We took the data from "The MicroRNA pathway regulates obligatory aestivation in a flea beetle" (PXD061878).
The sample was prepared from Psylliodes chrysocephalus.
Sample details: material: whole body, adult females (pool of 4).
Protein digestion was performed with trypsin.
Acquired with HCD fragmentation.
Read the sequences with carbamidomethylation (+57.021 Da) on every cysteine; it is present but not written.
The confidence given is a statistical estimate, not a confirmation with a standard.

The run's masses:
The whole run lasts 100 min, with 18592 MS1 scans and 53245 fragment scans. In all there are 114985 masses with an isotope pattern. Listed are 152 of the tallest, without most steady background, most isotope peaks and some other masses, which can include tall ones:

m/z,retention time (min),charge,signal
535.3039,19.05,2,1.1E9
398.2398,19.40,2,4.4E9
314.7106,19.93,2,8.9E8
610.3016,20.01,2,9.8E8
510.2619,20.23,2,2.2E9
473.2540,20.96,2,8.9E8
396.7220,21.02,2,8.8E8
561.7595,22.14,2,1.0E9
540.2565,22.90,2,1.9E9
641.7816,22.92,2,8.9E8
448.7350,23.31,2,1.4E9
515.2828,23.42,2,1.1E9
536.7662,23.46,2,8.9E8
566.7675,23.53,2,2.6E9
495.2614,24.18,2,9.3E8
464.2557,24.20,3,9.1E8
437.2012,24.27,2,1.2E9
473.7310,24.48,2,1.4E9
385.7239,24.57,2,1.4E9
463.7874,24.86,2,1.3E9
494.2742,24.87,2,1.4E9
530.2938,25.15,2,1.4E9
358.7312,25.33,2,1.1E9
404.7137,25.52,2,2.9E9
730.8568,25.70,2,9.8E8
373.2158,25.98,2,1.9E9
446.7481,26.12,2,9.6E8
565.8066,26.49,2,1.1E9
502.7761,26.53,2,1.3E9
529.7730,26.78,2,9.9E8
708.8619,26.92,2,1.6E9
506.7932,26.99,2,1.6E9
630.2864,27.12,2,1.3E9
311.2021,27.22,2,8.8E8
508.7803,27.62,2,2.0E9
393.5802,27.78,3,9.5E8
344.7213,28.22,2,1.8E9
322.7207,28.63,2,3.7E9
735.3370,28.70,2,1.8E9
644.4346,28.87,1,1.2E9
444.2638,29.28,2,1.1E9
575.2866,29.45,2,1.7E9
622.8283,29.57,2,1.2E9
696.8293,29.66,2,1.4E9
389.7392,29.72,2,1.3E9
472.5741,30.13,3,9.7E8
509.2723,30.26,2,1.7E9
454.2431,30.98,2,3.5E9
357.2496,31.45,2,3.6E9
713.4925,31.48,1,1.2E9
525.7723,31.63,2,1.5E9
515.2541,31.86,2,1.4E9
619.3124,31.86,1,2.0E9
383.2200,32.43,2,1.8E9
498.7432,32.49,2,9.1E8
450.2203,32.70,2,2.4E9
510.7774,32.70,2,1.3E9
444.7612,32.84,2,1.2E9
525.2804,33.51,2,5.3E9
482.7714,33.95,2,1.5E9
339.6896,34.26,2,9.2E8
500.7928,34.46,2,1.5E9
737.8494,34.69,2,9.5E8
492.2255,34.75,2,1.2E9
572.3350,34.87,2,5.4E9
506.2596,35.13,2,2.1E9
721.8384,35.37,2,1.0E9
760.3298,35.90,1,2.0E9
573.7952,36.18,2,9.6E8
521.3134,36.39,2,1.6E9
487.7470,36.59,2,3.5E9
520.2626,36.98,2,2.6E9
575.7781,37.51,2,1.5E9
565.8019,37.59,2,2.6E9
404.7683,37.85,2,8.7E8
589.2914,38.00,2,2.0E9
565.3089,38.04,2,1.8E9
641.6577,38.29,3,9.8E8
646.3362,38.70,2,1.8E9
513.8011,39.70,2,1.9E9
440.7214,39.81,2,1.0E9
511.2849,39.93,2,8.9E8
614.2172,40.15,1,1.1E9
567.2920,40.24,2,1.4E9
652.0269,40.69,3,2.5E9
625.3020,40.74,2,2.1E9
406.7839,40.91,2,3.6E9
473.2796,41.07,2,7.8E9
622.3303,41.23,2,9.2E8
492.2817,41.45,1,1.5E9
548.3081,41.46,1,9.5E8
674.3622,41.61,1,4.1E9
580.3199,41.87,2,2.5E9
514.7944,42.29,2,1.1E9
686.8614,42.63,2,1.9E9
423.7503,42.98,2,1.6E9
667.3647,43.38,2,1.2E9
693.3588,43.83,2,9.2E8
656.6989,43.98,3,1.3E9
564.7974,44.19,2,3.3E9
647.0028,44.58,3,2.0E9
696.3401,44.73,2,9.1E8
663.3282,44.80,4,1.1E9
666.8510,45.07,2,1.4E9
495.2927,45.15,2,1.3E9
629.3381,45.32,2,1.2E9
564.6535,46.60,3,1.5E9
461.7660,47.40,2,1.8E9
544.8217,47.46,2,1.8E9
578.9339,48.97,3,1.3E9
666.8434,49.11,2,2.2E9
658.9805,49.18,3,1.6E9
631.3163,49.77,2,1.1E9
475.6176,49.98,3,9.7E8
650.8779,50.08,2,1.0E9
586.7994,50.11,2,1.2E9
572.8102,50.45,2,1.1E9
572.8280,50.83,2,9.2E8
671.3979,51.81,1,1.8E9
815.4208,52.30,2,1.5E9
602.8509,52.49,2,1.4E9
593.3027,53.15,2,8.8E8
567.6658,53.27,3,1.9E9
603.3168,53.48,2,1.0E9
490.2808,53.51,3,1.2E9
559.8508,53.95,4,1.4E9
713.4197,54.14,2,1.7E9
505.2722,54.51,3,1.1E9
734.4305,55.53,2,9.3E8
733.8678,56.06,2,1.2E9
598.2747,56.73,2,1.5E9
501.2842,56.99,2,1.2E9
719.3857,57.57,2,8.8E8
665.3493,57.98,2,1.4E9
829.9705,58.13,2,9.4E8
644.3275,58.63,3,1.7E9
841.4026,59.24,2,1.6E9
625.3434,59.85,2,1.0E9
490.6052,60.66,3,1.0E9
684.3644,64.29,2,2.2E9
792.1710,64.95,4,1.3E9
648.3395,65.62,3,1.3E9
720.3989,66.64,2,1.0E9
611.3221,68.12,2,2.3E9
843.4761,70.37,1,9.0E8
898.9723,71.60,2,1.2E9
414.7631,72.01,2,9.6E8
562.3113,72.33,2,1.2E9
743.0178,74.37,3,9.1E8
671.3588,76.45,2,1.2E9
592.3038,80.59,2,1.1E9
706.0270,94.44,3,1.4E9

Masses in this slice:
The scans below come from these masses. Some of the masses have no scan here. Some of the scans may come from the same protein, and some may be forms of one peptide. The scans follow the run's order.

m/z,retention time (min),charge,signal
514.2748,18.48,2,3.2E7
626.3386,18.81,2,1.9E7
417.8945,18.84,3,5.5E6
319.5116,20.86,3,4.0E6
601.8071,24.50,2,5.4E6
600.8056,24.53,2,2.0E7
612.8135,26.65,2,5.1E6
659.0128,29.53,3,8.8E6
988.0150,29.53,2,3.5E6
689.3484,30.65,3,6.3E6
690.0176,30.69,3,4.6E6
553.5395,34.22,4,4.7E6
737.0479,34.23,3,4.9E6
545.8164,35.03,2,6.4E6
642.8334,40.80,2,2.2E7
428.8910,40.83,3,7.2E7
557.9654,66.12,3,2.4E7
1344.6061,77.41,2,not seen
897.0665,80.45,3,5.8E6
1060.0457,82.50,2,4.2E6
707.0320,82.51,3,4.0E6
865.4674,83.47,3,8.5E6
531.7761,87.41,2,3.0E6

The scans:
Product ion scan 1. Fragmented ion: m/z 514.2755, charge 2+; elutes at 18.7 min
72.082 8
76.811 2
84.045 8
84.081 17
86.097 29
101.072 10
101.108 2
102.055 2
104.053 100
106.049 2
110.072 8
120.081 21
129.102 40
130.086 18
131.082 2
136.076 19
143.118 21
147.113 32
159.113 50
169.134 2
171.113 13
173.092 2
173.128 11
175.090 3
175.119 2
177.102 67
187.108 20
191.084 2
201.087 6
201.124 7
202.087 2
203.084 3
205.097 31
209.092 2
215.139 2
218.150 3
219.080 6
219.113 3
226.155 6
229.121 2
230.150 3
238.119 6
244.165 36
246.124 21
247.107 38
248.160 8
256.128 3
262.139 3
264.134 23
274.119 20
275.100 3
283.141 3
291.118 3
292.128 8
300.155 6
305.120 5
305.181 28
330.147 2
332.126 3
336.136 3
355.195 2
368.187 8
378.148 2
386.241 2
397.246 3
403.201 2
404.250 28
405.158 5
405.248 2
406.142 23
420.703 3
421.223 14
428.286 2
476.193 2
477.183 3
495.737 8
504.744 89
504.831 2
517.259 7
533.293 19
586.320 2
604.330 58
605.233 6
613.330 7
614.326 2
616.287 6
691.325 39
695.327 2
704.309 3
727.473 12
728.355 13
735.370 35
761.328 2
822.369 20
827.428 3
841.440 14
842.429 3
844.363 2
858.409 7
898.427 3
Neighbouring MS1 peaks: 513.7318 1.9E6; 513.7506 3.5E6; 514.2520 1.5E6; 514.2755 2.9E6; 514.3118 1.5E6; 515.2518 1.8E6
Candidate: SVIDHTLDK (0.55)
Assignments: 147.113 = y1, 262.139 = y2, 613.330 = y5, 728.355 = y6, 841.440 = y7, 421.223 = y7^2+, 187.108 = b2, 129.102 = y1-18, 130.086 = y1-17, 159.113 = a2, 72.082 = imm V, 84.081 = imm K-17, 86.097 = imm L/I, 101.108 = imm K, 110.072 = imm H
Probably mixed in: QYMAEVGTK, 2+, precursor 513.75. Ions: 248.160 = y2, 292.128 = b2, 305.181 = y3, 404.250 = y4, 533.293 = y5, 604.330 = y6, 735.370 = y7, 898.427 = y8

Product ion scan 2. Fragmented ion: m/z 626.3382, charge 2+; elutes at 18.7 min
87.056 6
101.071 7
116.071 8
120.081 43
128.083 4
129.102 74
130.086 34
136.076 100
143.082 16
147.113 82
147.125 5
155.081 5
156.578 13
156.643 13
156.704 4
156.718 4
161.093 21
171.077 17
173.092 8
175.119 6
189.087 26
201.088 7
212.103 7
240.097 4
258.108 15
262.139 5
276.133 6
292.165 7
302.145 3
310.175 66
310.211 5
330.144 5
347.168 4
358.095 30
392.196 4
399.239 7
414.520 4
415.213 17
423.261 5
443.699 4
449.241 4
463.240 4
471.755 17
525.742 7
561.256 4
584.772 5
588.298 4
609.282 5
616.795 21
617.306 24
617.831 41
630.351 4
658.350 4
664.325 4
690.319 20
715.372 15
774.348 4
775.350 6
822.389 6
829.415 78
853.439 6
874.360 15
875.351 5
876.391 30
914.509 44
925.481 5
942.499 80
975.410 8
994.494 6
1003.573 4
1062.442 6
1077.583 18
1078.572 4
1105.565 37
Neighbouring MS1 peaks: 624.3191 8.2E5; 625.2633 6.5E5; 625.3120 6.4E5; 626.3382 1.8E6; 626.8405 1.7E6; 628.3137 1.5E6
Candidate: RLETSAGNLYK (0.99)
Assignments: 147.113 = y1, 310.175 = y2, 423.261 = y3, 853.439 = y8, 399.239 = b3, 658.350 = b6, 715.372 = b7, 829.415 = b8, 415.213 = b8^2+, 942.499 = b9, 471.755 = b9^2+, 1105.565 = b10, 129.102 = y1-18, 130.086 = y1-17, 292.165 = y2-18, 925.481 = b9-17, 463.240 = b9-17^2+, 914.509 = a9, 617.831 = p-17^2+, 161.093 = int TS-28, 171.077 = int TS-18, 189.087 = int TS, 87.056 = imm N, 136.076 = imm Y

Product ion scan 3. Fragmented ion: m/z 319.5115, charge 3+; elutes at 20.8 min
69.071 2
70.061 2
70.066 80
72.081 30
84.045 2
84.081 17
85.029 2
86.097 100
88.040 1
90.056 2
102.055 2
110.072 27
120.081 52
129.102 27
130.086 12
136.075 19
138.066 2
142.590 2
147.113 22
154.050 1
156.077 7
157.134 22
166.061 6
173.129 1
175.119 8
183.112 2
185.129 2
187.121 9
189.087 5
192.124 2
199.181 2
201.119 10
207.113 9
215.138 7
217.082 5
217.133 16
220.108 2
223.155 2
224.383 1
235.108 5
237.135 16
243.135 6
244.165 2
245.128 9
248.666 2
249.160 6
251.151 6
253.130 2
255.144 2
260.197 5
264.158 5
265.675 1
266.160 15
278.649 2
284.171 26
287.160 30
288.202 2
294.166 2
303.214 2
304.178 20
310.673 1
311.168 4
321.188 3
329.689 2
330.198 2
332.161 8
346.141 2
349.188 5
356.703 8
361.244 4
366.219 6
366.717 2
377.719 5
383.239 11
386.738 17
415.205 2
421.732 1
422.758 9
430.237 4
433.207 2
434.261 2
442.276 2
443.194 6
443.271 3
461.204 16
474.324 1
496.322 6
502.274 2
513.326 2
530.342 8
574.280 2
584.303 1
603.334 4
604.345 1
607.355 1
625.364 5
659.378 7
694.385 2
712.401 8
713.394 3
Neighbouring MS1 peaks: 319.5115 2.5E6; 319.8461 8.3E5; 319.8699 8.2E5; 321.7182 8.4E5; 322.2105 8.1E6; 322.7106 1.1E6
Candidate: PFSELVHK (0.99)
Assignments: 147.113 = y1, 284.171 = y2, 142.590 = y2^2+, 383.239 = y3, 192.124 = y3^2+, 496.322 = y4, 248.666 = y4^2+, 625.364 = y5, 712.401 = y6, 356.703 = y6^2+, 430.237 = y7^2+, 287.160 = y7^3+, 245.128 = b2, 332.161 = b3, 461.204 = b4, 574.280 = b5, 129.102 = y1-18, 130.086 = y1-17, 266.160 = y2-18, 607.355 = y5-18, 304.178 = y5-18^2+, 694.385 = y6-18, 443.194 = b4-18, 217.133 = a2, 433.207 = a4, 189.087 = int SE-28, 207.113 = int FS-28, 215.138 = int EL-28, 217.082 = int SE, 235.108 = int FS, 237.135 = int VH, 243.135 = int EL, 70.066 = imm P, 72.081 = imm V, 84.045 = imm E-18, 84.081 = imm K-17, 86.097 = imm L/I, 102.055 = imm E, 110.072 = imm H, 120.081 = imm F

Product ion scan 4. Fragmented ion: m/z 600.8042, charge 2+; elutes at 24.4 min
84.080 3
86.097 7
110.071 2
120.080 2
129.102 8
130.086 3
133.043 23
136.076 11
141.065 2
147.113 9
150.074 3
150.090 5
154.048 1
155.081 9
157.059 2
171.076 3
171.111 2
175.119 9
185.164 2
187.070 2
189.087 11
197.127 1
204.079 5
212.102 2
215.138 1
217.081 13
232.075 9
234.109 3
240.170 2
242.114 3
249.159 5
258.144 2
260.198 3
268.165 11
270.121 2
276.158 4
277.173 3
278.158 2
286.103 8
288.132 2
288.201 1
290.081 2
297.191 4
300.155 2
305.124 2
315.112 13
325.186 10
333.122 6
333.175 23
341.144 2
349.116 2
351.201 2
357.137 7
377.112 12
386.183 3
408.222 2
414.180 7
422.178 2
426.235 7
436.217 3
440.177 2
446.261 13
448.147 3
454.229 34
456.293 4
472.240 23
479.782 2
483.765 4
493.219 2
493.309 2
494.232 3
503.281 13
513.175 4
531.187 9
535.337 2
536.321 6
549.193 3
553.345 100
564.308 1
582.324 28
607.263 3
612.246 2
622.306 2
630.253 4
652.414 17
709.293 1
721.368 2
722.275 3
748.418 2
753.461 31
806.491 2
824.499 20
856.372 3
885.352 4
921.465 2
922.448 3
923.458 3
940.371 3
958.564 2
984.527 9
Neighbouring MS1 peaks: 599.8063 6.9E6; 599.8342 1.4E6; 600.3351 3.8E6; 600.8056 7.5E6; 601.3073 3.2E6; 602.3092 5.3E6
Candidate: SECATVPPAIR (0.99)
Assignments: 175.119 = y1, 288.201 = y2, 456.293 = y4, 553.345 = y5, 277.173 = y5^2+, 652.414 = y6, 753.461 = y7, 824.499 = y8, 984.527 = y9, 217.081 = b2, 377.112 = b3, 448.147 = b4, 549.193 = b5, 536.321 = y5-17, 806.491 = y8-18, 483.765 = y9-18^2+, 531.187 = b5-18, 630.253 = b6-18, 189.087 = a2, 349.116 = a3, 315.112 = int CAT-18, 333.122 = int CAT, 86.097 = imm L/I, 133.043 = imm C(cam)

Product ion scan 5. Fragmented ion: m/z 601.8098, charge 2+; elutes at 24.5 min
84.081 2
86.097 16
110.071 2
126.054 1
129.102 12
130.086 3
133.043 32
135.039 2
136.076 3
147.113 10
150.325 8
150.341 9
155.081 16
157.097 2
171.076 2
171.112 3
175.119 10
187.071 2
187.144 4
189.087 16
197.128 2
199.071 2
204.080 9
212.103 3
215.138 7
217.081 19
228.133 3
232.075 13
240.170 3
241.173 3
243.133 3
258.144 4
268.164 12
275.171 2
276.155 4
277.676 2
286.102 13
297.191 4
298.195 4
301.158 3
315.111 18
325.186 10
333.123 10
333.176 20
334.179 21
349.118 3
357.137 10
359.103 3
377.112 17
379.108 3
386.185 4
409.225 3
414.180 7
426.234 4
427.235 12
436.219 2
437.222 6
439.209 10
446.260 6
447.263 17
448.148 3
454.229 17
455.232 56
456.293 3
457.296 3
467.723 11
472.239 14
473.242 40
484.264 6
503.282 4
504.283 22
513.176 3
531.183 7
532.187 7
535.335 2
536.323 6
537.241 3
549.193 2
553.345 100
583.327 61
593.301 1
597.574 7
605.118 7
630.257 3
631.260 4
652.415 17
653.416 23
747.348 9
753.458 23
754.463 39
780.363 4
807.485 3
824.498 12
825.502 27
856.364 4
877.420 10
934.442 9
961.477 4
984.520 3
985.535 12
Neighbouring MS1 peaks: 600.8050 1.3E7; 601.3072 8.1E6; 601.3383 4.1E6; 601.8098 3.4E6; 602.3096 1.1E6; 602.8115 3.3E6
Candidate: SECATVPPAIR at M+2 (0.99)
Assignments: 175.119 = y1, 456.293 = y4, 553.345 = y5, 652.415 = y6, 753.458 = y7, 824.498 = y8, 984.520 = y9, 217.081 = b2, 377.112 = b3, 448.148 = b4, 549.193 = b5, 536.323 = y5-17, 199.071 = b2-18, 359.103 = b3-18, 531.183 = b5-18, 630.257 = b6-18, 189.087 = a2, 349.118 = a3, 315.111 = int CAT-18, 333.123 = int CAT, 86.097 = imm L/I, 133.043 = imm C(cam), 532.187 = b5-18 13C, 631.260 = b6-18 13C, 653.416 = y6 13C, 754.463 = y7 13C, 825.502 = y8 13C

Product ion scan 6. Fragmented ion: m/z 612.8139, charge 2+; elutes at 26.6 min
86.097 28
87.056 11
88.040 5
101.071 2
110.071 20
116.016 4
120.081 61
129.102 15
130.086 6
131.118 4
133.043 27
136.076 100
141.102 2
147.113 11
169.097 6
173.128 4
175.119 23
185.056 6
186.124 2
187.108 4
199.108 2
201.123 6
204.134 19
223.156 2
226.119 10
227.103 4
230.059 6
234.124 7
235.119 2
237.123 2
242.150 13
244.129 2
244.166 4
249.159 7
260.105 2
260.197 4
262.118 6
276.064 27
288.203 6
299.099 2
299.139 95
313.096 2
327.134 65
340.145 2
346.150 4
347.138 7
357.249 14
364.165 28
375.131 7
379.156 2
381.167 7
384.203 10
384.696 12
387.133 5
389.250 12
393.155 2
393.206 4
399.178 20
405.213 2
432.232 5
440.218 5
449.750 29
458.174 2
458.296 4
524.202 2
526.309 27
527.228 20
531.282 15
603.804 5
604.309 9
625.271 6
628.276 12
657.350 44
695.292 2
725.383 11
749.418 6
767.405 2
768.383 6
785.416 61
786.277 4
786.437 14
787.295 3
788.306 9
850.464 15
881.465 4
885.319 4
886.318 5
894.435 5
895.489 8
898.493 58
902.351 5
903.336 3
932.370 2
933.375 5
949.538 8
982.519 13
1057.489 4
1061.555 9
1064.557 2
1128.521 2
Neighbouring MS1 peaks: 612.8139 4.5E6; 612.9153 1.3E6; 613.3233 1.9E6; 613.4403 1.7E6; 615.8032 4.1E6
Candidate: YYIQMHTIR (0.99)
Assignments: 175.119 = y1, 288.203 = y2, 389.250 = y3, 526.309 = y4, 657.350 = y5, 393.206 = y6^2+, 898.493 = y7, 449.750 = y7^2+, 1061.555 = y8, 531.282 = y8^2+, 327.134 = b2, 440.218 = b3, 767.405 = y6-18, 768.383 = y6-17, 384.203 = y6-18^2+, 384.696 = y6-17^2+, 881.465 = y7-17, 299.139 = a2, 603.804 = p-18^2+, 242.150 = int IQ, 260.105 = int QM, 405.213 = int YIQ, 86.097 = imm L/I, 101.071 = imm Q, 110.071 = imm H, 136.076 = imm Y

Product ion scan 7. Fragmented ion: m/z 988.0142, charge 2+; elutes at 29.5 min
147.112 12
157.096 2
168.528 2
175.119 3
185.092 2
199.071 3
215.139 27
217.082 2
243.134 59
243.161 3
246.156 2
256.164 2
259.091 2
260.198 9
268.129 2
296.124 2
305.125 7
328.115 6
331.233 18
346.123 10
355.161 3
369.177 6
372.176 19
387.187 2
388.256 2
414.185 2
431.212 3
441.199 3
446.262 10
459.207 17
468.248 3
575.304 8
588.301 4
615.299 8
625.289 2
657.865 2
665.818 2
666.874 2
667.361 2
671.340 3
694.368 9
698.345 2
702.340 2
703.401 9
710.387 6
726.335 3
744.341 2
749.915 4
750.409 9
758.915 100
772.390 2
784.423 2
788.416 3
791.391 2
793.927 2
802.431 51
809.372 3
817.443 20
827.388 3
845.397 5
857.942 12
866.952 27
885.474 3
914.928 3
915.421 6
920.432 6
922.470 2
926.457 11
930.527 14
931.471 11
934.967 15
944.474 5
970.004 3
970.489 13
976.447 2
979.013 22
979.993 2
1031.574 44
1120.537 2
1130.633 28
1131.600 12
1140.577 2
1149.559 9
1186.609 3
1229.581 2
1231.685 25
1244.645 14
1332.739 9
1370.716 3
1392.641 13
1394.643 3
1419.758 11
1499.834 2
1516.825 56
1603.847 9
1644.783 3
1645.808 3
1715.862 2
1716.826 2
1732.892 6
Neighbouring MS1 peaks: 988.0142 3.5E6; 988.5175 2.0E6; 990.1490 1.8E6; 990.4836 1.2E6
Candidate: LEESPSTTVTLNKEDALK (0.99)
Assignments: 147.112 = y1, 260.198 = y2, 331.233 = y3, 446.262 = y4, 575.304 = y5, 703.401 = y6, 817.443 = y7, 930.527 = y8, 1031.574 = y9, 1130.633 = y10, 1231.685 = y11, 1332.739 = y12, 666.874 = y12^2+, 1419.758 = y13, 710.387 = y13^2+, 1516.825 = y14, 758.915 = y14^2+, 1603.847 = y15, 802.431 = y15^2+, 1732.892 = y16, 866.952 = y16^2+, 931.471 = y17^2+, 243.134 = b2, 372.176 = b3, 459.207 = b4, 744.341 = b7, 845.397 = b8, 944.474 = b9, 1644.783 = b15, 1715.862 = b16, 657.865 = y12-18^2+, 749.915 = y14-18^2+, 750.409 = y14-17^2+, 793.927 = y15-17^2+, 857.942 = y16-18^2+, 922.470 = y17-18^2+, 441.199 = b4-18, 625.289 = b6-18, 726.335 = b7-18, 827.388 = b8-18, 926.457 = b9-18, 1140.577 = b11-18, 215.139 = a2, 431.212 = a4, 979.013 = p-18^2+, 157.096 = int SP-28, 185.092 = int SP, 199.071 = int ES-18, 217.082 = int ES, 259.091 = int EE, 328.115 = int EES-18, 346.123 = int EES, 387.187 = int PSTT

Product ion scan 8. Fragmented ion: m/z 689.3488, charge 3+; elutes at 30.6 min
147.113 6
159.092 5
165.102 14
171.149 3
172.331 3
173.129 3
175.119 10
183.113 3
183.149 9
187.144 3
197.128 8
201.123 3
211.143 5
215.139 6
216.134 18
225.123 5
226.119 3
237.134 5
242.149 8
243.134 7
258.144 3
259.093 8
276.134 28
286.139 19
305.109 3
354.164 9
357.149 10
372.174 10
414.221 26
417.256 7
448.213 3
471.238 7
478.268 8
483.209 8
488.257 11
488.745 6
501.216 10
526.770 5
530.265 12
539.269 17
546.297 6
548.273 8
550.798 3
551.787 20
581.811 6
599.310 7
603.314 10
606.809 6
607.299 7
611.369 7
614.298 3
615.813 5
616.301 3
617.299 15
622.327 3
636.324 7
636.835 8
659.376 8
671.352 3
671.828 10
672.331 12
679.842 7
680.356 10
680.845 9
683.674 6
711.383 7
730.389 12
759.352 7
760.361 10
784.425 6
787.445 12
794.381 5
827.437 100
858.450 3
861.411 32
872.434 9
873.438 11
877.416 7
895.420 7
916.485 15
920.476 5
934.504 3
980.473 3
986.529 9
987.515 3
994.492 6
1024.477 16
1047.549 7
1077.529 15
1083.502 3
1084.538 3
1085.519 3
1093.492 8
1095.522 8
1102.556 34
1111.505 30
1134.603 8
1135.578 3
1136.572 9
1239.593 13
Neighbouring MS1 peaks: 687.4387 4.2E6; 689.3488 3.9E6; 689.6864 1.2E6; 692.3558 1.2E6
Candidate: VRVDEFDYSKPLEGQQR (0.99)
Assignments: 175.119 = y1, 488.257 = y4, 617.299 = y5, 730.389 = y6, 827.437 = y7, 414.221 = y7^2+, 478.268 = y8^2+, 603.314 = y10^2+, 599.310 = b5, 861.411 = b7, 1024.477 = b8, 1111.505 = b9, 1239.593 = b10, 1093.492 = b9-18, 873.438 = b15-18^2+, 1083.502 = a9, 683.674 = p-17^3+

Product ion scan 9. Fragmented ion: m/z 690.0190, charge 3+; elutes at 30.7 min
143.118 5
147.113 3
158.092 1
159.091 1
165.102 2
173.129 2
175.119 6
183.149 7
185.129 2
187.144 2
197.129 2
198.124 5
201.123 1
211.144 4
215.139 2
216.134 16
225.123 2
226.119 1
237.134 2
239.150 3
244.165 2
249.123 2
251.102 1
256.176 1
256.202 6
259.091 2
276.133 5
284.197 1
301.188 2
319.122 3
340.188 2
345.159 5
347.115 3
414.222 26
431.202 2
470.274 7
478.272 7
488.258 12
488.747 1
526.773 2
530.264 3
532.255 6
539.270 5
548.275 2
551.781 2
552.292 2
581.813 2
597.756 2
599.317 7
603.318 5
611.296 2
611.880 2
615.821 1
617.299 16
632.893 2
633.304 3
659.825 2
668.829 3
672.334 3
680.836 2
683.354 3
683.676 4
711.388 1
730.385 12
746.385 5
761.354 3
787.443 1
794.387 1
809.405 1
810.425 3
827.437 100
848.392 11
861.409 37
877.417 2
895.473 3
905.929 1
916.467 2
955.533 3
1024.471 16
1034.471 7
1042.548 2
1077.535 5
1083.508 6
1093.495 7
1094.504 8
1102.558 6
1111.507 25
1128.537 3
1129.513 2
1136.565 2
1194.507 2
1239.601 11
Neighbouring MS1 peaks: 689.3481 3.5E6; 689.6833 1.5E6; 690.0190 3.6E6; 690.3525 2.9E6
Candidate: VRVDEFDYSKPLEGQQR at M+2 (0.99)
Assignments: 175.119 = y1, 488.258 = y4, 617.299 = y5, 730.385 = y6, 827.437 = y7, 414.222 = y7^2+, 955.533 = y8, 478.272 = y8^2+, 603.318 = y10^2+, 905.929 = y15^2+, 256.176 = b2, 470.274 = b4, 599.317 = b5, 746.385 = b6, 861.409 = b7, 1024.471 = b8, 1111.507 = b9, 1239.601 = b10, 668.829 = b11^2+, 158.092 = y1-17, 239.150 = b2-17, 1093.495 = b9-18, 611.296 = b10-18^2+, 659.825 = b11-18^2+, 809.405 = b14-18^2+, 1083.508 = a9, 683.676 = p-17^3+, 183.149 = int PL-28, 198.124 = int SK-18, 211.144 = int PL, 216.134 = int SK, 251.102 = int YS, 340.188 = int PLE, 1094.504 = b9-18 13C

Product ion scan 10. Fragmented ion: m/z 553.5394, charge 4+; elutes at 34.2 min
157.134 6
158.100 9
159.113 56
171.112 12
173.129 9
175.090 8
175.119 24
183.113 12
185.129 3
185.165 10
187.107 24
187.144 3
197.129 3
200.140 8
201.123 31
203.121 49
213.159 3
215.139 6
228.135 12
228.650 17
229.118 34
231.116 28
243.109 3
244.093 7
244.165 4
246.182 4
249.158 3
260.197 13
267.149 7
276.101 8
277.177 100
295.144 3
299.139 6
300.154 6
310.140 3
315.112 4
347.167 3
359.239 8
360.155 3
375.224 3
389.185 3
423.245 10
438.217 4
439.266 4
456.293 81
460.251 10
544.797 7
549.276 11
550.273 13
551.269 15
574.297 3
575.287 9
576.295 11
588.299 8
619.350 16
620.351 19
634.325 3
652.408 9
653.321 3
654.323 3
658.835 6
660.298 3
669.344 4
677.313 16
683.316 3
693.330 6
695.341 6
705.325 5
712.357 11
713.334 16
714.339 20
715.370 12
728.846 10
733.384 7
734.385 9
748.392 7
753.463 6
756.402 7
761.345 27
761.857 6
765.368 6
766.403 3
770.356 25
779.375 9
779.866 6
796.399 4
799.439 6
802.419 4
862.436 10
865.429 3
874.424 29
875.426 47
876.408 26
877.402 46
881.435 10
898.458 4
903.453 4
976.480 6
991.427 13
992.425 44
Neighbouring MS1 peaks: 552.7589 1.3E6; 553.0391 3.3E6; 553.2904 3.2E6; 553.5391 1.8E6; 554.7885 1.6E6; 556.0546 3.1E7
Candidate: SVIDHTLDKSECATVPPAIR at M+2 (0.99)
Assignments: 175.119 = y1, 359.239 = y3, 456.293 = y4, 228.650 = y4^2+, 277.177 = y5^2+, 652.408 = y6, 753.463 = y7, 187.107 = b2, 653.321 = b6, 766.403 = b7, 881.435 = b8, 693.330 = b12^2+, 728.846 = b13^2+, 779.375 = b14^2+, 439.266 = y4-17, 748.392 = b7-18, 770.356 = b14-18^2+, 159.113 = a2, 654.323 = b6 13C

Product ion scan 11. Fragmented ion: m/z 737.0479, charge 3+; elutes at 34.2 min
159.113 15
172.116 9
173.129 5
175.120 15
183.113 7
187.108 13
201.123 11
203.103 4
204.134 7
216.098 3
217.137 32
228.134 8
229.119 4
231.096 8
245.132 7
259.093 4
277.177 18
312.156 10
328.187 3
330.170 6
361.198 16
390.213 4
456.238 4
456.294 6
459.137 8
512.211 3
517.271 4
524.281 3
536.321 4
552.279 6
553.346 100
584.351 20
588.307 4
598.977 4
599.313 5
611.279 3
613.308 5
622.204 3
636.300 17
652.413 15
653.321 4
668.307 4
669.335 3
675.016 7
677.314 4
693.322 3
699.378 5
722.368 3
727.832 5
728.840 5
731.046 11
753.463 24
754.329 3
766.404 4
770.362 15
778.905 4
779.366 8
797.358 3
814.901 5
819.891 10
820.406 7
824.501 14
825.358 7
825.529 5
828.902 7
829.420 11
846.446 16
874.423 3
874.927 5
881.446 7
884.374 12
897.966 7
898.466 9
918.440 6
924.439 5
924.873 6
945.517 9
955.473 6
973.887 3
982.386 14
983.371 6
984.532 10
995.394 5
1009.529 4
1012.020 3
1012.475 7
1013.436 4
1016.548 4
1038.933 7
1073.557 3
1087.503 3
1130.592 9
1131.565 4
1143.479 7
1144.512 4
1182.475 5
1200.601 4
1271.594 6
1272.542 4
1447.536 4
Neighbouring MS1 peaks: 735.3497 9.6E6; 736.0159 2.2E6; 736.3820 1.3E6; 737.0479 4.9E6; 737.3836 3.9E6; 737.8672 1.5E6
Relative to scan 4, the neutral mass is about 1008.53 Da heavier. The peaks in common include that scan's y1, y4, y5, y5^2+, y6, y7, y8 and y9.
Candidate: SVIDHTLDKSECATVPPAIR (0.99)
Assignments: 175.120 = y1, 456.294 = y4, 553.346 = y5, 277.177 = y5^2+, 652.413 = y6, 753.463 = y7, 824.501 = y8, 984.532 = y9, 1200.601 = y11, 722.368 = y13^2+, 778.905 = y14^2+, 897.966 = y16^2+, 955.473 = y17^2+, 1012.020 = y18^2+, 675.016 = y18^3+, 187.108 = b2, 552.279 = b5, 653.321 = b6, 766.404 = b7, 881.446 = b8, 1009.529 = b9, 613.308 = b11^2+, 693.322 = b12^2+, 728.840 = b13^2+, 779.366 = b14^2+, 828.902 = b15^2+, 536.321 = y5-17, 770.362 = b14-18^2+, 819.891 = b15-18^2+, 159.113 = a2, 524.281 = a5, 731.046 = p-18^3+, 173.129 = int TV-28, 183.113 = int TV-18, 201.123 = int TV, 229.119 = int ID, 328.187 = int VID, 898.466 = y16^2+ 13C

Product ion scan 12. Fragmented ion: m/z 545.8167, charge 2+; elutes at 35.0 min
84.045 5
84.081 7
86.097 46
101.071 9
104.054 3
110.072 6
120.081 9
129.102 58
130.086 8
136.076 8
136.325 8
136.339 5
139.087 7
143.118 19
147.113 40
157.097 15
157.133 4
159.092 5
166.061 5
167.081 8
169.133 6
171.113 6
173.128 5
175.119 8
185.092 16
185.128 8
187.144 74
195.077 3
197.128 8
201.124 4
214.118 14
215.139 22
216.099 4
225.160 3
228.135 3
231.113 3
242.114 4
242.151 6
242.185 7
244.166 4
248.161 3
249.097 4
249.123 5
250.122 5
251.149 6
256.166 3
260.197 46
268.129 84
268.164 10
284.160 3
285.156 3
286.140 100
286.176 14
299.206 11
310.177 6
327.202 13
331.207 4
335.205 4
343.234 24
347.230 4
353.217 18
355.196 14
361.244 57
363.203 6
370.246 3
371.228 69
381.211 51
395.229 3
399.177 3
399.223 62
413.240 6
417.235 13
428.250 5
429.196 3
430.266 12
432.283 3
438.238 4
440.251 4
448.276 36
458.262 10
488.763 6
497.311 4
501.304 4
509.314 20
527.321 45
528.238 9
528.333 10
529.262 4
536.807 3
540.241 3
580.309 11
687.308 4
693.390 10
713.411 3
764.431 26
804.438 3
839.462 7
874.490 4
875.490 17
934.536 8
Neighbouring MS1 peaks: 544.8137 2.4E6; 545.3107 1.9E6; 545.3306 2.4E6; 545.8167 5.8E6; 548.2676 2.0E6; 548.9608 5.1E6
Candidate: GVGIALAAQYK (0.90)
Assignments: 147.113 = y1, 310.177 = y2, 438.238 = y3, 580.309 = y5, 693.390 = y6, 764.431 = y7, 934.536 = y9, 157.097 = b2, 214.118 = b3, 327.202 = b4, 130.086 = y1-17, 139.087 = b2-18, 129.102 = a2, 299.206 = a4, 536.807 = p-18^2+, 84.045 = imm Q-17, 84.081 = imm K-17, 86.097 = imm L/I, 101.071 = imm Q, 136.076 = imm Y

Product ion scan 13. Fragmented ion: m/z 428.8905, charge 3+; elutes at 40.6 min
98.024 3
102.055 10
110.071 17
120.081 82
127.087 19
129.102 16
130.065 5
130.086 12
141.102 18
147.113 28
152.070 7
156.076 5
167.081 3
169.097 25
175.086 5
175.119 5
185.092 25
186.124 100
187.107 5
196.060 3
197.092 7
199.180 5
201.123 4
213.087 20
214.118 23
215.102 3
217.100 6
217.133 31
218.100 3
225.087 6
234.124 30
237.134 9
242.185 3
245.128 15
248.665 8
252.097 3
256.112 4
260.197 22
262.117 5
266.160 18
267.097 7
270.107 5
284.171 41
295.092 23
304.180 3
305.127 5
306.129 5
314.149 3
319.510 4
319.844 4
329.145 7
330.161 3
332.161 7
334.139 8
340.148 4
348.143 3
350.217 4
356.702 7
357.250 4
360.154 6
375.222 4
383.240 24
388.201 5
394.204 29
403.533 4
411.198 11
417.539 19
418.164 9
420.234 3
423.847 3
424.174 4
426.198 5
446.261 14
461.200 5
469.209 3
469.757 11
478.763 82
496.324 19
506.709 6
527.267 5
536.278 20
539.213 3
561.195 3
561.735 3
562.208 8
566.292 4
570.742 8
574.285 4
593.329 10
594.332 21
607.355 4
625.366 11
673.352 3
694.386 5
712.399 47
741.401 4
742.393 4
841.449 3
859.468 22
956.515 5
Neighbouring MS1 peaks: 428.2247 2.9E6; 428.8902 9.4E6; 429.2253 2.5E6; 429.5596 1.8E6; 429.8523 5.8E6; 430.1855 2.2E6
Relative to scan 3, this peptide measures about 328.14 Da heavier. Recurring here: that scan's y1, y2, y3, y4, y4^2+, y5, y6 and y6^2+.
Candidate: NVDPFSELVHK (0.99)
Assignments: 147.113 = y1, 284.171 = y2, 383.240 = y3, 496.324 = y4, 248.665 = y4^2+, 625.366 = y5, 712.399 = y6, 356.702 = y6^2+, 859.468 = y7, 956.515 = y8, 478.763 = y8^2+, 319.510 = y8^3+, 536.278 = y9^2+, 214.118 = b2, 329.145 = b3, 426.198 = b4, 129.102 = y1-18, 130.086 = y1-17, 266.160 = y2-18, 607.355 = y5-18, 304.180 = y5-18^2+, 694.386 = y6-18, 841.449 = y7-18, 469.757 = y8-18^2+, 527.267 = y9-18^2+, 197.092 = b2-17, 186.124 = a2, 185.092 = int DP-28, 187.107 = int VD-28, 213.087 = int DP, 215.102 = int VD, 217.133 = int PF-28, 237.134 = int VH, 245.128 = int PF, 314.149 = int PFS-18, 332.161 = int PFS, 350.217 = int LVH, 360.154 = int DPF, 461.200 = int PFSE, 574.285 = int PFSEL, 673.352 = int PFSELV, 102.055 = imm E, 110.071 = imm H, 120.081 = imm F, 319.844 = y8^3+ 13C

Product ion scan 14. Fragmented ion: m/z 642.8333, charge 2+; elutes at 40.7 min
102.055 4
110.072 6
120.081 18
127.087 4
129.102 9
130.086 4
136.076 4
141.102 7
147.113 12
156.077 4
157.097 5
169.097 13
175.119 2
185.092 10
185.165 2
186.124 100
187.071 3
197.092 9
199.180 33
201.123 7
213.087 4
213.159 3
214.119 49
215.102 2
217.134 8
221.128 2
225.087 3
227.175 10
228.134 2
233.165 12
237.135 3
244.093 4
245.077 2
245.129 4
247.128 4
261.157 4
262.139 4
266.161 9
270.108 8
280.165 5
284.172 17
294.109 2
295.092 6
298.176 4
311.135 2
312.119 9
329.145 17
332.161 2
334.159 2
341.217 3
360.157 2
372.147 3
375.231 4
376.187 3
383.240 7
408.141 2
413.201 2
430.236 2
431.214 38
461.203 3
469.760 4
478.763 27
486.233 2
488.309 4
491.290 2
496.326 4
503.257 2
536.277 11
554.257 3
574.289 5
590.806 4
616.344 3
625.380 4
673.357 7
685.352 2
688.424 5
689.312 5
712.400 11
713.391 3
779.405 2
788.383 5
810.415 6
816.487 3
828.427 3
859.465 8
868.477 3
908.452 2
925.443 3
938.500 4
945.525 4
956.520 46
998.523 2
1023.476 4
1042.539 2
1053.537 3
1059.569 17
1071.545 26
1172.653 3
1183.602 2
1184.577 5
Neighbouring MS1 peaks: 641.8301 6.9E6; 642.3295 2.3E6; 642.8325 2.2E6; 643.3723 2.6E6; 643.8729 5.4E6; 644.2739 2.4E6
Same neutral mass as scan 13, in a different charge state and at about the same time. Shared peaks include scan 13's y2, y3, y4, y6, y7, y8, y8^2+ and y9^2+.
Candidate: NVDPFSELVHK (0.99)
Assignments: 147.113 = y1, 284.172 = y2, 383.240 = y3, 496.326 = y4, 712.400 = y6, 859.465 = y7, 430.236 = y7^2+, 956.520 = y8, 478.763 = y8^2+, 1071.545 = y9, 536.277 = y9^2+, 214.119 = b2, 329.145 = b3, 129.102 = y1-18, 130.086 = y1-17, 266.161 = y2-18, 469.760 = y8-18^2+, 1053.537 = y9-18, 197.092 = b2-17, 311.135 = b3-18, 312.119 = b3-17, 186.124 = a2, 185.092 = int DP-28, 185.165 = int LV-28, 213.087 = int DP, 213.159 = int LV, 215.102 = int VD, 217.134 = int PF-28, 237.135 = int VH, 245.129 = int PF, 332.161 = int PFS, 360.157 = int DPF, 461.203 = int PFSE, 574.289 = int PFSEL, 673.357 = int PFSELV, 102.055 = imm E, 110.072 = imm H, 120.081 = imm F

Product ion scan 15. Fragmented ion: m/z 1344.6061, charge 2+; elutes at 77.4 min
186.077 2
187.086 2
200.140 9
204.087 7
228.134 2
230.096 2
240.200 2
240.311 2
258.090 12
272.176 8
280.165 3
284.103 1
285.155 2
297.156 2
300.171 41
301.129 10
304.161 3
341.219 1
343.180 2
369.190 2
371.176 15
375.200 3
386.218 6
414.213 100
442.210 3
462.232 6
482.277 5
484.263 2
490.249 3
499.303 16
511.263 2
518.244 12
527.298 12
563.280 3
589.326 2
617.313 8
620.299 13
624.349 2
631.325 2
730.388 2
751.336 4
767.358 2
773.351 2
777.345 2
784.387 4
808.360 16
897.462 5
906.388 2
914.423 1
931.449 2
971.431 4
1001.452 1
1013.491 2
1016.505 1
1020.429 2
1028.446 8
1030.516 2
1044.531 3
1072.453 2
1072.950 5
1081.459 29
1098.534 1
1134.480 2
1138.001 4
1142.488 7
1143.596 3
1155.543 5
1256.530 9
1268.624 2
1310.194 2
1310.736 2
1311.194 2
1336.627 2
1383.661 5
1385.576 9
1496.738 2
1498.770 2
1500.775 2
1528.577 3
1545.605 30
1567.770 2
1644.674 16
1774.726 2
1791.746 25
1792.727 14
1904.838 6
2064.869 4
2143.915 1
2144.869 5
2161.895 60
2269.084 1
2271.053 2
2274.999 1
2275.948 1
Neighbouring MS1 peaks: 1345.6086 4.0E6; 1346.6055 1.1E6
Candidate: LWNIPCIFVCENNGYGMGTSAER (0.99)
Assignments: 304.161 = y2, 375.200 = y3, 462.232 = y4, 563.280 = y5, 620.299 = y6, 751.336 = y7, 808.360 = y8, 971.431 = y9, 1028.446 = y10, 1142.488 = y11, 1256.530 = y12, 1385.576 = y13, 1545.605 = y14, 1644.674 = y15, 1791.746 = y16, 1904.838 = y17, 2064.869 = y18, 2161.895 = y19, 1081.459 = y19^2+, 2274.999 = y20, 1138.001 = y20^2+, 300.171 = b2, 414.213 = b3, 527.298 = b4, 624.349 = b5, 784.387 = b6, 897.462 = b7, 1044.531 = b8, 1143.596 = b9, 1528.577 = y14-17, 1774.726 = y16-17, 2143.915 = y19-18, 2144.869 = y19-17, 1072.453 = y19-18^2+, 1072.950 = y19-17^2+, 767.358 = b6-17, 272.176 = a2, 386.218 = a3, 499.303 = a4, 200.140 = int NI-28, 228.134 = int NI, 230.096 = int PC-28, 258.090 = int PC, 301.129 = int WN, 371.176 = int IPC, 511.263 = int WNIP, 518.244 = int PCIF, 617.313 = int PCIFV, 777.345 = int PCIFVC

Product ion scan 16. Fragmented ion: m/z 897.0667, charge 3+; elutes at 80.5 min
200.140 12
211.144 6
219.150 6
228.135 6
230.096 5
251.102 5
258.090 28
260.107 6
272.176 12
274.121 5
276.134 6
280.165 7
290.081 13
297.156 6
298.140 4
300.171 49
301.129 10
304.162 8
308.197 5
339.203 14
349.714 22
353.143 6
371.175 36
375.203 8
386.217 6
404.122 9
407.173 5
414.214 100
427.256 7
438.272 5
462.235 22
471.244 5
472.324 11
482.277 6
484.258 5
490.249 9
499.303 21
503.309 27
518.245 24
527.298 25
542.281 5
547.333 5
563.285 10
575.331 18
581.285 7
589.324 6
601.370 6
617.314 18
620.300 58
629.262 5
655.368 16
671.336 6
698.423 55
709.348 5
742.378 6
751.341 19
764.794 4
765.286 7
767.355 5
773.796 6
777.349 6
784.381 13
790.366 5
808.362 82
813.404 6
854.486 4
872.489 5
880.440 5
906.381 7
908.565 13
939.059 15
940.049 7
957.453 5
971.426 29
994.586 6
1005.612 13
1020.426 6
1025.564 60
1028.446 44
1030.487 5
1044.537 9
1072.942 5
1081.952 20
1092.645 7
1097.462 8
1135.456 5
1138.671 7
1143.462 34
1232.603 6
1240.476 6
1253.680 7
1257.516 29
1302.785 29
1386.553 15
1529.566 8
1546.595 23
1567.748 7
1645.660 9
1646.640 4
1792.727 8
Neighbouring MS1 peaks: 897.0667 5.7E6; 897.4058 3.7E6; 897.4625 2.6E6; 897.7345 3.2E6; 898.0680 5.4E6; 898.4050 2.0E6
Compared with scan 15, this peptide measures about 0.98 Da heavier. Shared peaks include that scan's y3, y4, y5, y6, y7, y8, y9 and y10. Shifted by that mass: scan 15's y12 to 1257.516, y13 to 1386.553, y14 to 1546.595, y15 to 1645.660, y16 to 1792.727.
Candidate: LWNIPCIFVCENN(+0.98)GYGMGTSAER (0.98)
Assignments: 304.162 = y2, 375.203 = y3, 462.235 = y4, 563.285 = y5, 620.300 = y6, 751.341 = y7, 808.362 = y8, 971.426 = y9, 1028.446 = y10, 1257.516 = y12, 629.262 = y12^2+, 1386.553 = y13, 1546.595 = y14, 773.796 = y14^2+, 1645.660 = y15, 1792.727 = y16, 1081.952 = y19^2+, 300.171 = b2, 414.214 = b3, 527.298 = b4, 784.381 = b6, 1044.537 = b8, 1529.566 = y14-17, 764.794 = y14-18^2+, 765.286 = y14-17^2+, 1072.942 = y19-18^2+, 767.355 = b6-17, 880.440 = b7-17, 272.176 = a2, 386.217 = a3, 499.303 = a4, 200.140 = int NI-28, 211.144 = int IP, 228.135 = int NI, 230.096 = int PC-28, 258.090 = int PC, 260.107 = int VC, 274.121 = int CI, 290.081 = int CE, 301.129 = int WN, 371.175 = int IPC, 404.122 = int CEN, 407.173 = int FVC, 484.258 = int IPCI, 518.245 = int PCIF, 617.314 = int PCIFV

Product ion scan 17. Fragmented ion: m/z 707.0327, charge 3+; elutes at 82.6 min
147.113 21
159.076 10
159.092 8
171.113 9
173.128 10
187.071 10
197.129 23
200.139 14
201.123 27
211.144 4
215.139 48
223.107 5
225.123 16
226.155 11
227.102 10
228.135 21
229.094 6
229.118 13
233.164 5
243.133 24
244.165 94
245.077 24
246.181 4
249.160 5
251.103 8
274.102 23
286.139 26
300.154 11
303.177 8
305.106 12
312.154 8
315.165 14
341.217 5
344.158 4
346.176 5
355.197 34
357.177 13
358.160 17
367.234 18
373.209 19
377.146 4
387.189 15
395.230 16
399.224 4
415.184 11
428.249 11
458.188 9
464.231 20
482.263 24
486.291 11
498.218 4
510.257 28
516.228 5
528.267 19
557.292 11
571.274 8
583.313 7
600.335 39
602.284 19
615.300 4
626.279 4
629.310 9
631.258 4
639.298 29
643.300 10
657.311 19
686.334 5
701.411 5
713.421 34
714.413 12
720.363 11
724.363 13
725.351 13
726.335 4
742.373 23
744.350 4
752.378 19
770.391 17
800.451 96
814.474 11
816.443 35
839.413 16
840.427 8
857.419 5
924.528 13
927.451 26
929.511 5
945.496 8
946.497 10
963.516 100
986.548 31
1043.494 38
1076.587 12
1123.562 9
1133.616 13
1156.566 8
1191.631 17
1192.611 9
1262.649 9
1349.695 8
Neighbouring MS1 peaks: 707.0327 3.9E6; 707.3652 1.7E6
Candidate: EIGLDELSADIYSLNLEPK (0.99)
Assignments: 147.113 = y1, 244.165 = y2, 373.209 = y3, 486.291 = y4, 600.335 = y5, 713.421 = y6, 800.451 = y7, 963.516 = y8, 482.263 = y8^2+, 1076.587 = y9, 1191.631 = y10, 1262.649 = y11, 1349.695 = y12, 243.133 = b2, 300.154 = b3, 528.267 = b5, 657.311 = b6, 770.391 = b7, 857.419 = b8, 1043.494 = b10, 1156.566 = b11, 226.155 = y2-18, 355.197 = y3-18, 583.313 = y5-17, 945.496 = y8-18, 946.497 = y8-17, 225.123 = b2-18, 395.230 = b4-18, 510.257 = b5-18, 639.298 = b6-18, 752.378 = b7-18, 839.413 = b8-18, 215.139 = a2, 629.310 = a6, 159.076 = int SA, 171.113 = int IG, 173.128 = int LS-28, 187.071 = int AD, 200.139 = int LN-28, 201.123 = int LS, 223.107 = int YS-28, 227.102 = int EP, 228.135 = int LN, 229.118 = int LD, 245.077 = int DE, 251.103 = int YS, 274.102 = int SAD, 286.139 = int GLD, 315.165 = int SLN, 341.217 = int LNL, 357.177 = int NLE, 358.160 = int LDE, 387.189 = int LSAD, 399.224 = int IGLD, 415.184 = int GLDE, 428.249 = int SLNL

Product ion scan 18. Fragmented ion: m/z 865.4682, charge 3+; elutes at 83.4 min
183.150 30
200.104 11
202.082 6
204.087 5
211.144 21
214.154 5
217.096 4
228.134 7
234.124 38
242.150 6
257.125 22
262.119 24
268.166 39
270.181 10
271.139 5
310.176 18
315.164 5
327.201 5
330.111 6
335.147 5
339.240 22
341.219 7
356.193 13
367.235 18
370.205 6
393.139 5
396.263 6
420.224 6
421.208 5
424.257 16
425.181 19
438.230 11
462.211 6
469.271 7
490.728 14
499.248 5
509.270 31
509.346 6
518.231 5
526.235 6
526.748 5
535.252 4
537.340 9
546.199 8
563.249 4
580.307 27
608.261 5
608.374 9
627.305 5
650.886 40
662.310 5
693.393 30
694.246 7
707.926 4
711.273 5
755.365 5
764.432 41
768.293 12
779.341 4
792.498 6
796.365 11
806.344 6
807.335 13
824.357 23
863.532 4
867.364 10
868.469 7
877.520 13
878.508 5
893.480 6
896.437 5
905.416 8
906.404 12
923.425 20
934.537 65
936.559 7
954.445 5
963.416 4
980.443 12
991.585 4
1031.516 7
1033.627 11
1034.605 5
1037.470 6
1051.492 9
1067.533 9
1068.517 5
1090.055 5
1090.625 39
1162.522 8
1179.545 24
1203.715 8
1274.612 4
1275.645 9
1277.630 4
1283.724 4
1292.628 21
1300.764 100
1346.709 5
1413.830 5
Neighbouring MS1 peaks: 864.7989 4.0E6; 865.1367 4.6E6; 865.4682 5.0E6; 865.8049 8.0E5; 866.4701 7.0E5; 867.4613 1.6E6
Candidate: NFYGGN(+0.98)GIVGAQIPLGVGIALAAQYK at M+2 (0.90)
Assignments: 310.176 = y2, 438.230 = y3, 509.270 = y4, 580.307 = y5, 693.393 = y6, 764.432 = y7, 877.520 = y8, 934.537 = y9, 1090.625 = y11, 1203.715 = y12, 1300.764 = y13, 650.886 = y13^2+, 262.119 = b2, 425.181 = b3, 711.273 = b7, 824.357 = b8, 923.425 = b9, 980.443 = b10, 1051.492 = b11, 1179.545 = b12, 1292.628 = b13, 420.224 = y3-18, 421.208 = y3-17, 694.246 = b7-17, 806.344 = b8-18, 807.335 = b8-17, 905.416 = b9-18, 906.404 = b9-17, 963.416 = b10-17, 1162.522 = b12-17, 1274.612 = b13-18, 234.124 = a2, 796.365 = a8, 183.150 = int IP-28, 200.104 = int AQ, 211.144 = int IP, 214.154 = int QI-28, 228.134 = int VGA, 242.150 = int QI, 257.125 = int GAQ, 268.166 = int PLG, 270.181 = int GIV, 271.139 = int AAQ, 327.201 = int GIVG, 341.219 = int IVGA, 356.193 = int VGAQ, 367.235 = int PLGV, 393.139 = int YGGN(+0.98), 424.257 = int PLGVG, 537.340 = int PLGVGI

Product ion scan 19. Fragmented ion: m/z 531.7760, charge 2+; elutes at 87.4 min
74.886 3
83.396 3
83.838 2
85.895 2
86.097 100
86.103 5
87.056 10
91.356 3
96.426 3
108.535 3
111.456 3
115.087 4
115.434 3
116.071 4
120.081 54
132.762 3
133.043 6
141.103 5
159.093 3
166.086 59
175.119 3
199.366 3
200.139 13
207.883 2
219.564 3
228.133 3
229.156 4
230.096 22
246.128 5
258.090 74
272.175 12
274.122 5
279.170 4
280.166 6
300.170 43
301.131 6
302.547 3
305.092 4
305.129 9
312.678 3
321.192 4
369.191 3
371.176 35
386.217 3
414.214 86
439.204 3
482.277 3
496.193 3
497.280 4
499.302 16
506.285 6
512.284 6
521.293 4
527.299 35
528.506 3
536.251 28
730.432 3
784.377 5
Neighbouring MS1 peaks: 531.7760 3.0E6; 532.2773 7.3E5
Compared with scan 15, this peptide measures about 1625.66 Da lighter. Shared peaks include scan 15's b2, b3, b4 and b6. Moved by the same mass: scan 15's y16 to 166.086 (y1 here), y17 to 279.170 (y2 here), y18 to 439.204 (y3 here).
Candidate: LWNIPCIF (0.99)
Assignments: 166.086 = y1, 279.170 = y2, 439.204 = y3, 536.251 = y4, 300.170 = b2, 414.214 = b3, 527.299 = b4, 784.377 = b6, 272.175 = a2, 386.217 = a3, 499.302 = a4, 200.139 = int NI-28, 228.133 = int NI, 230.096 = int PC-28, 246.128 = int CI-28, 258.090 = int PC, 274.122 = int CI, 301.131 = int WN, 371.176 = int IPC, 86.097 = imm L/I, 87.056 = imm N, 120.081 = imm F, 133.043 = imm C(cam), 159.093 = imm W

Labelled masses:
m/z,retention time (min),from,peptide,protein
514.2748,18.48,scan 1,SVIDHTLDK (uncertain),"Succinate dehydrogenase [ubiquinone] flavoprotein subunit, mitochondrial (A0A9P0CTY8), if the peptide is right"
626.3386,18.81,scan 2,RLETSAGNLYK,Pyruvate dehydrogenase E1 component subunit alpha (A0A9P0CGI7)
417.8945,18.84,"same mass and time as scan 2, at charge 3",RLETSAGNLYK,Pyruvate dehydrogenase E1 component subunit alpha (A0A9P0CGI7)
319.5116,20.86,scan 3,PFSELVHK,Pyruvate dehydrogenase E1 component subunit alpha (A0A9P0CGI7)
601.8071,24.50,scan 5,SECATVPPAIR at M+2,"Succinate dehydrogenase [ubiquinone] flavoprotein subunit, mitochondrial (A0A9P0CTY8)"
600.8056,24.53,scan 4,SECATVPPAIR,"Succinate dehydrogenase [ubiquinone] flavoprotein subunit, mitochondrial (A0A9P0CTY8)"
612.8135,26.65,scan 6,YYIQMHTIR,Pyruvate dehydrogenase E1 component subunit alpha (A0A9P0CGI7)
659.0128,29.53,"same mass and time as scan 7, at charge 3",LEESPSTTVTLNKEDALK,Pyruvate dehydrogenase E1 component subunit alpha (A0A9P0CGI7)
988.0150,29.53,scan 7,LEESPSTTVTLNKEDALK,Pyruvate dehydrogenase E1 component subunit alpha (A0A9P0CGI7)
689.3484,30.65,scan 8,VRVDEFDYSKPLEGQQR,"Succinate dehydrogenase [ubiquinone] flavoprotein subunit, mitochondrial (A0A9P0CTY8)"
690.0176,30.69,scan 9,VRVDEFDYSKPLEGQQR at M+2,"Succinate dehydrogenase [ubiquinone] flavoprotein subunit, mitochondrial (A0A9P0CTY8)"
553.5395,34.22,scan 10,SVIDHTLDKSECATVPPAIR at M+2,"Succinate dehydrogenase [ubiquinone] flavoprotein subunit, mitochondrial (A0A9P0CTY8)"
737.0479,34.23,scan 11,SVIDHTLDKSECATVPPAIR,"Succinate dehydrogenase [ubiquinone] flavoprotein subunit, mitochondrial (A0A9P0CTY8)"
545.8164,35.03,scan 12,GVGIALAAQYK,Pyruvate dehydrogenase E1 component subunit alpha (A0A9P0CGI7)
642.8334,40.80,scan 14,NVDPFSELVHK,Pyruvate dehydrogenase E1 component subunit alpha (A0A9P0CGI7)
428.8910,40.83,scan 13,NVDPFSELVHK,Pyruvate dehydrogenase E1 component subunit alpha (A0A9P0CGI7)
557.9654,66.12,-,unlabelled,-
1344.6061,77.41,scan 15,LWNIPCIFVCENNGYGMGTSAER,Pyruvate dehydrogenase E1 component subunit alpha (A0A9P0CGI7)
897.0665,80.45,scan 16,LWNIPCIFVCENN(+0.98)GYGMGTSAER,Pyruvate dehydrogenase E1 component subunit alpha (A0A9P0CGI7)
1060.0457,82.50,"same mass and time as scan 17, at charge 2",EIGLDELSADIYSLNLEPK,Pyruvate dehydrogenase E1 component subunit alpha (A0A9P0CGI7)
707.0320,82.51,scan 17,EIGLDELSADIYSLNLEPK,Pyruvate dehydrogenase E1 component subunit alpha (A0A9P0CGI7)
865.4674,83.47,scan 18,NFYGGN(+0.98)GIVGAQIPLGVGIALAAQYK at M+2,Pyruvate dehydrogenase E1 component subunit alpha (A0A9P0CGI7)
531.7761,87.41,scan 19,LWNIPCIF,Pyruvate dehydrogenase E1 component subunit alpha (A0A9P0CGI7)

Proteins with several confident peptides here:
- Scans 2, 3, 6, 7, 12, 13, 14, 15, 16, 17, 18 and 19: 10 peptides of Pyruvate dehydrogenase E1 component subunit alpha (PSYICH_LOCUS2013, A0A9P0CGI7). These scans cover residues 45-82, 158-183, 212-234, 357-375 and 378-388 of its 396 residues.
- Scans 4, 5, 8, 9, 10 and 11: 3 peptides of Succinate dehydrogenase [ubiquinone] flavoprotein subunit, mitochondrial (PSYICH_LOCUS6849, A0A9P0CTY8). These scans cover residues 597-613 and 641-660 of its 662 residues. Scan 1 may belong here too.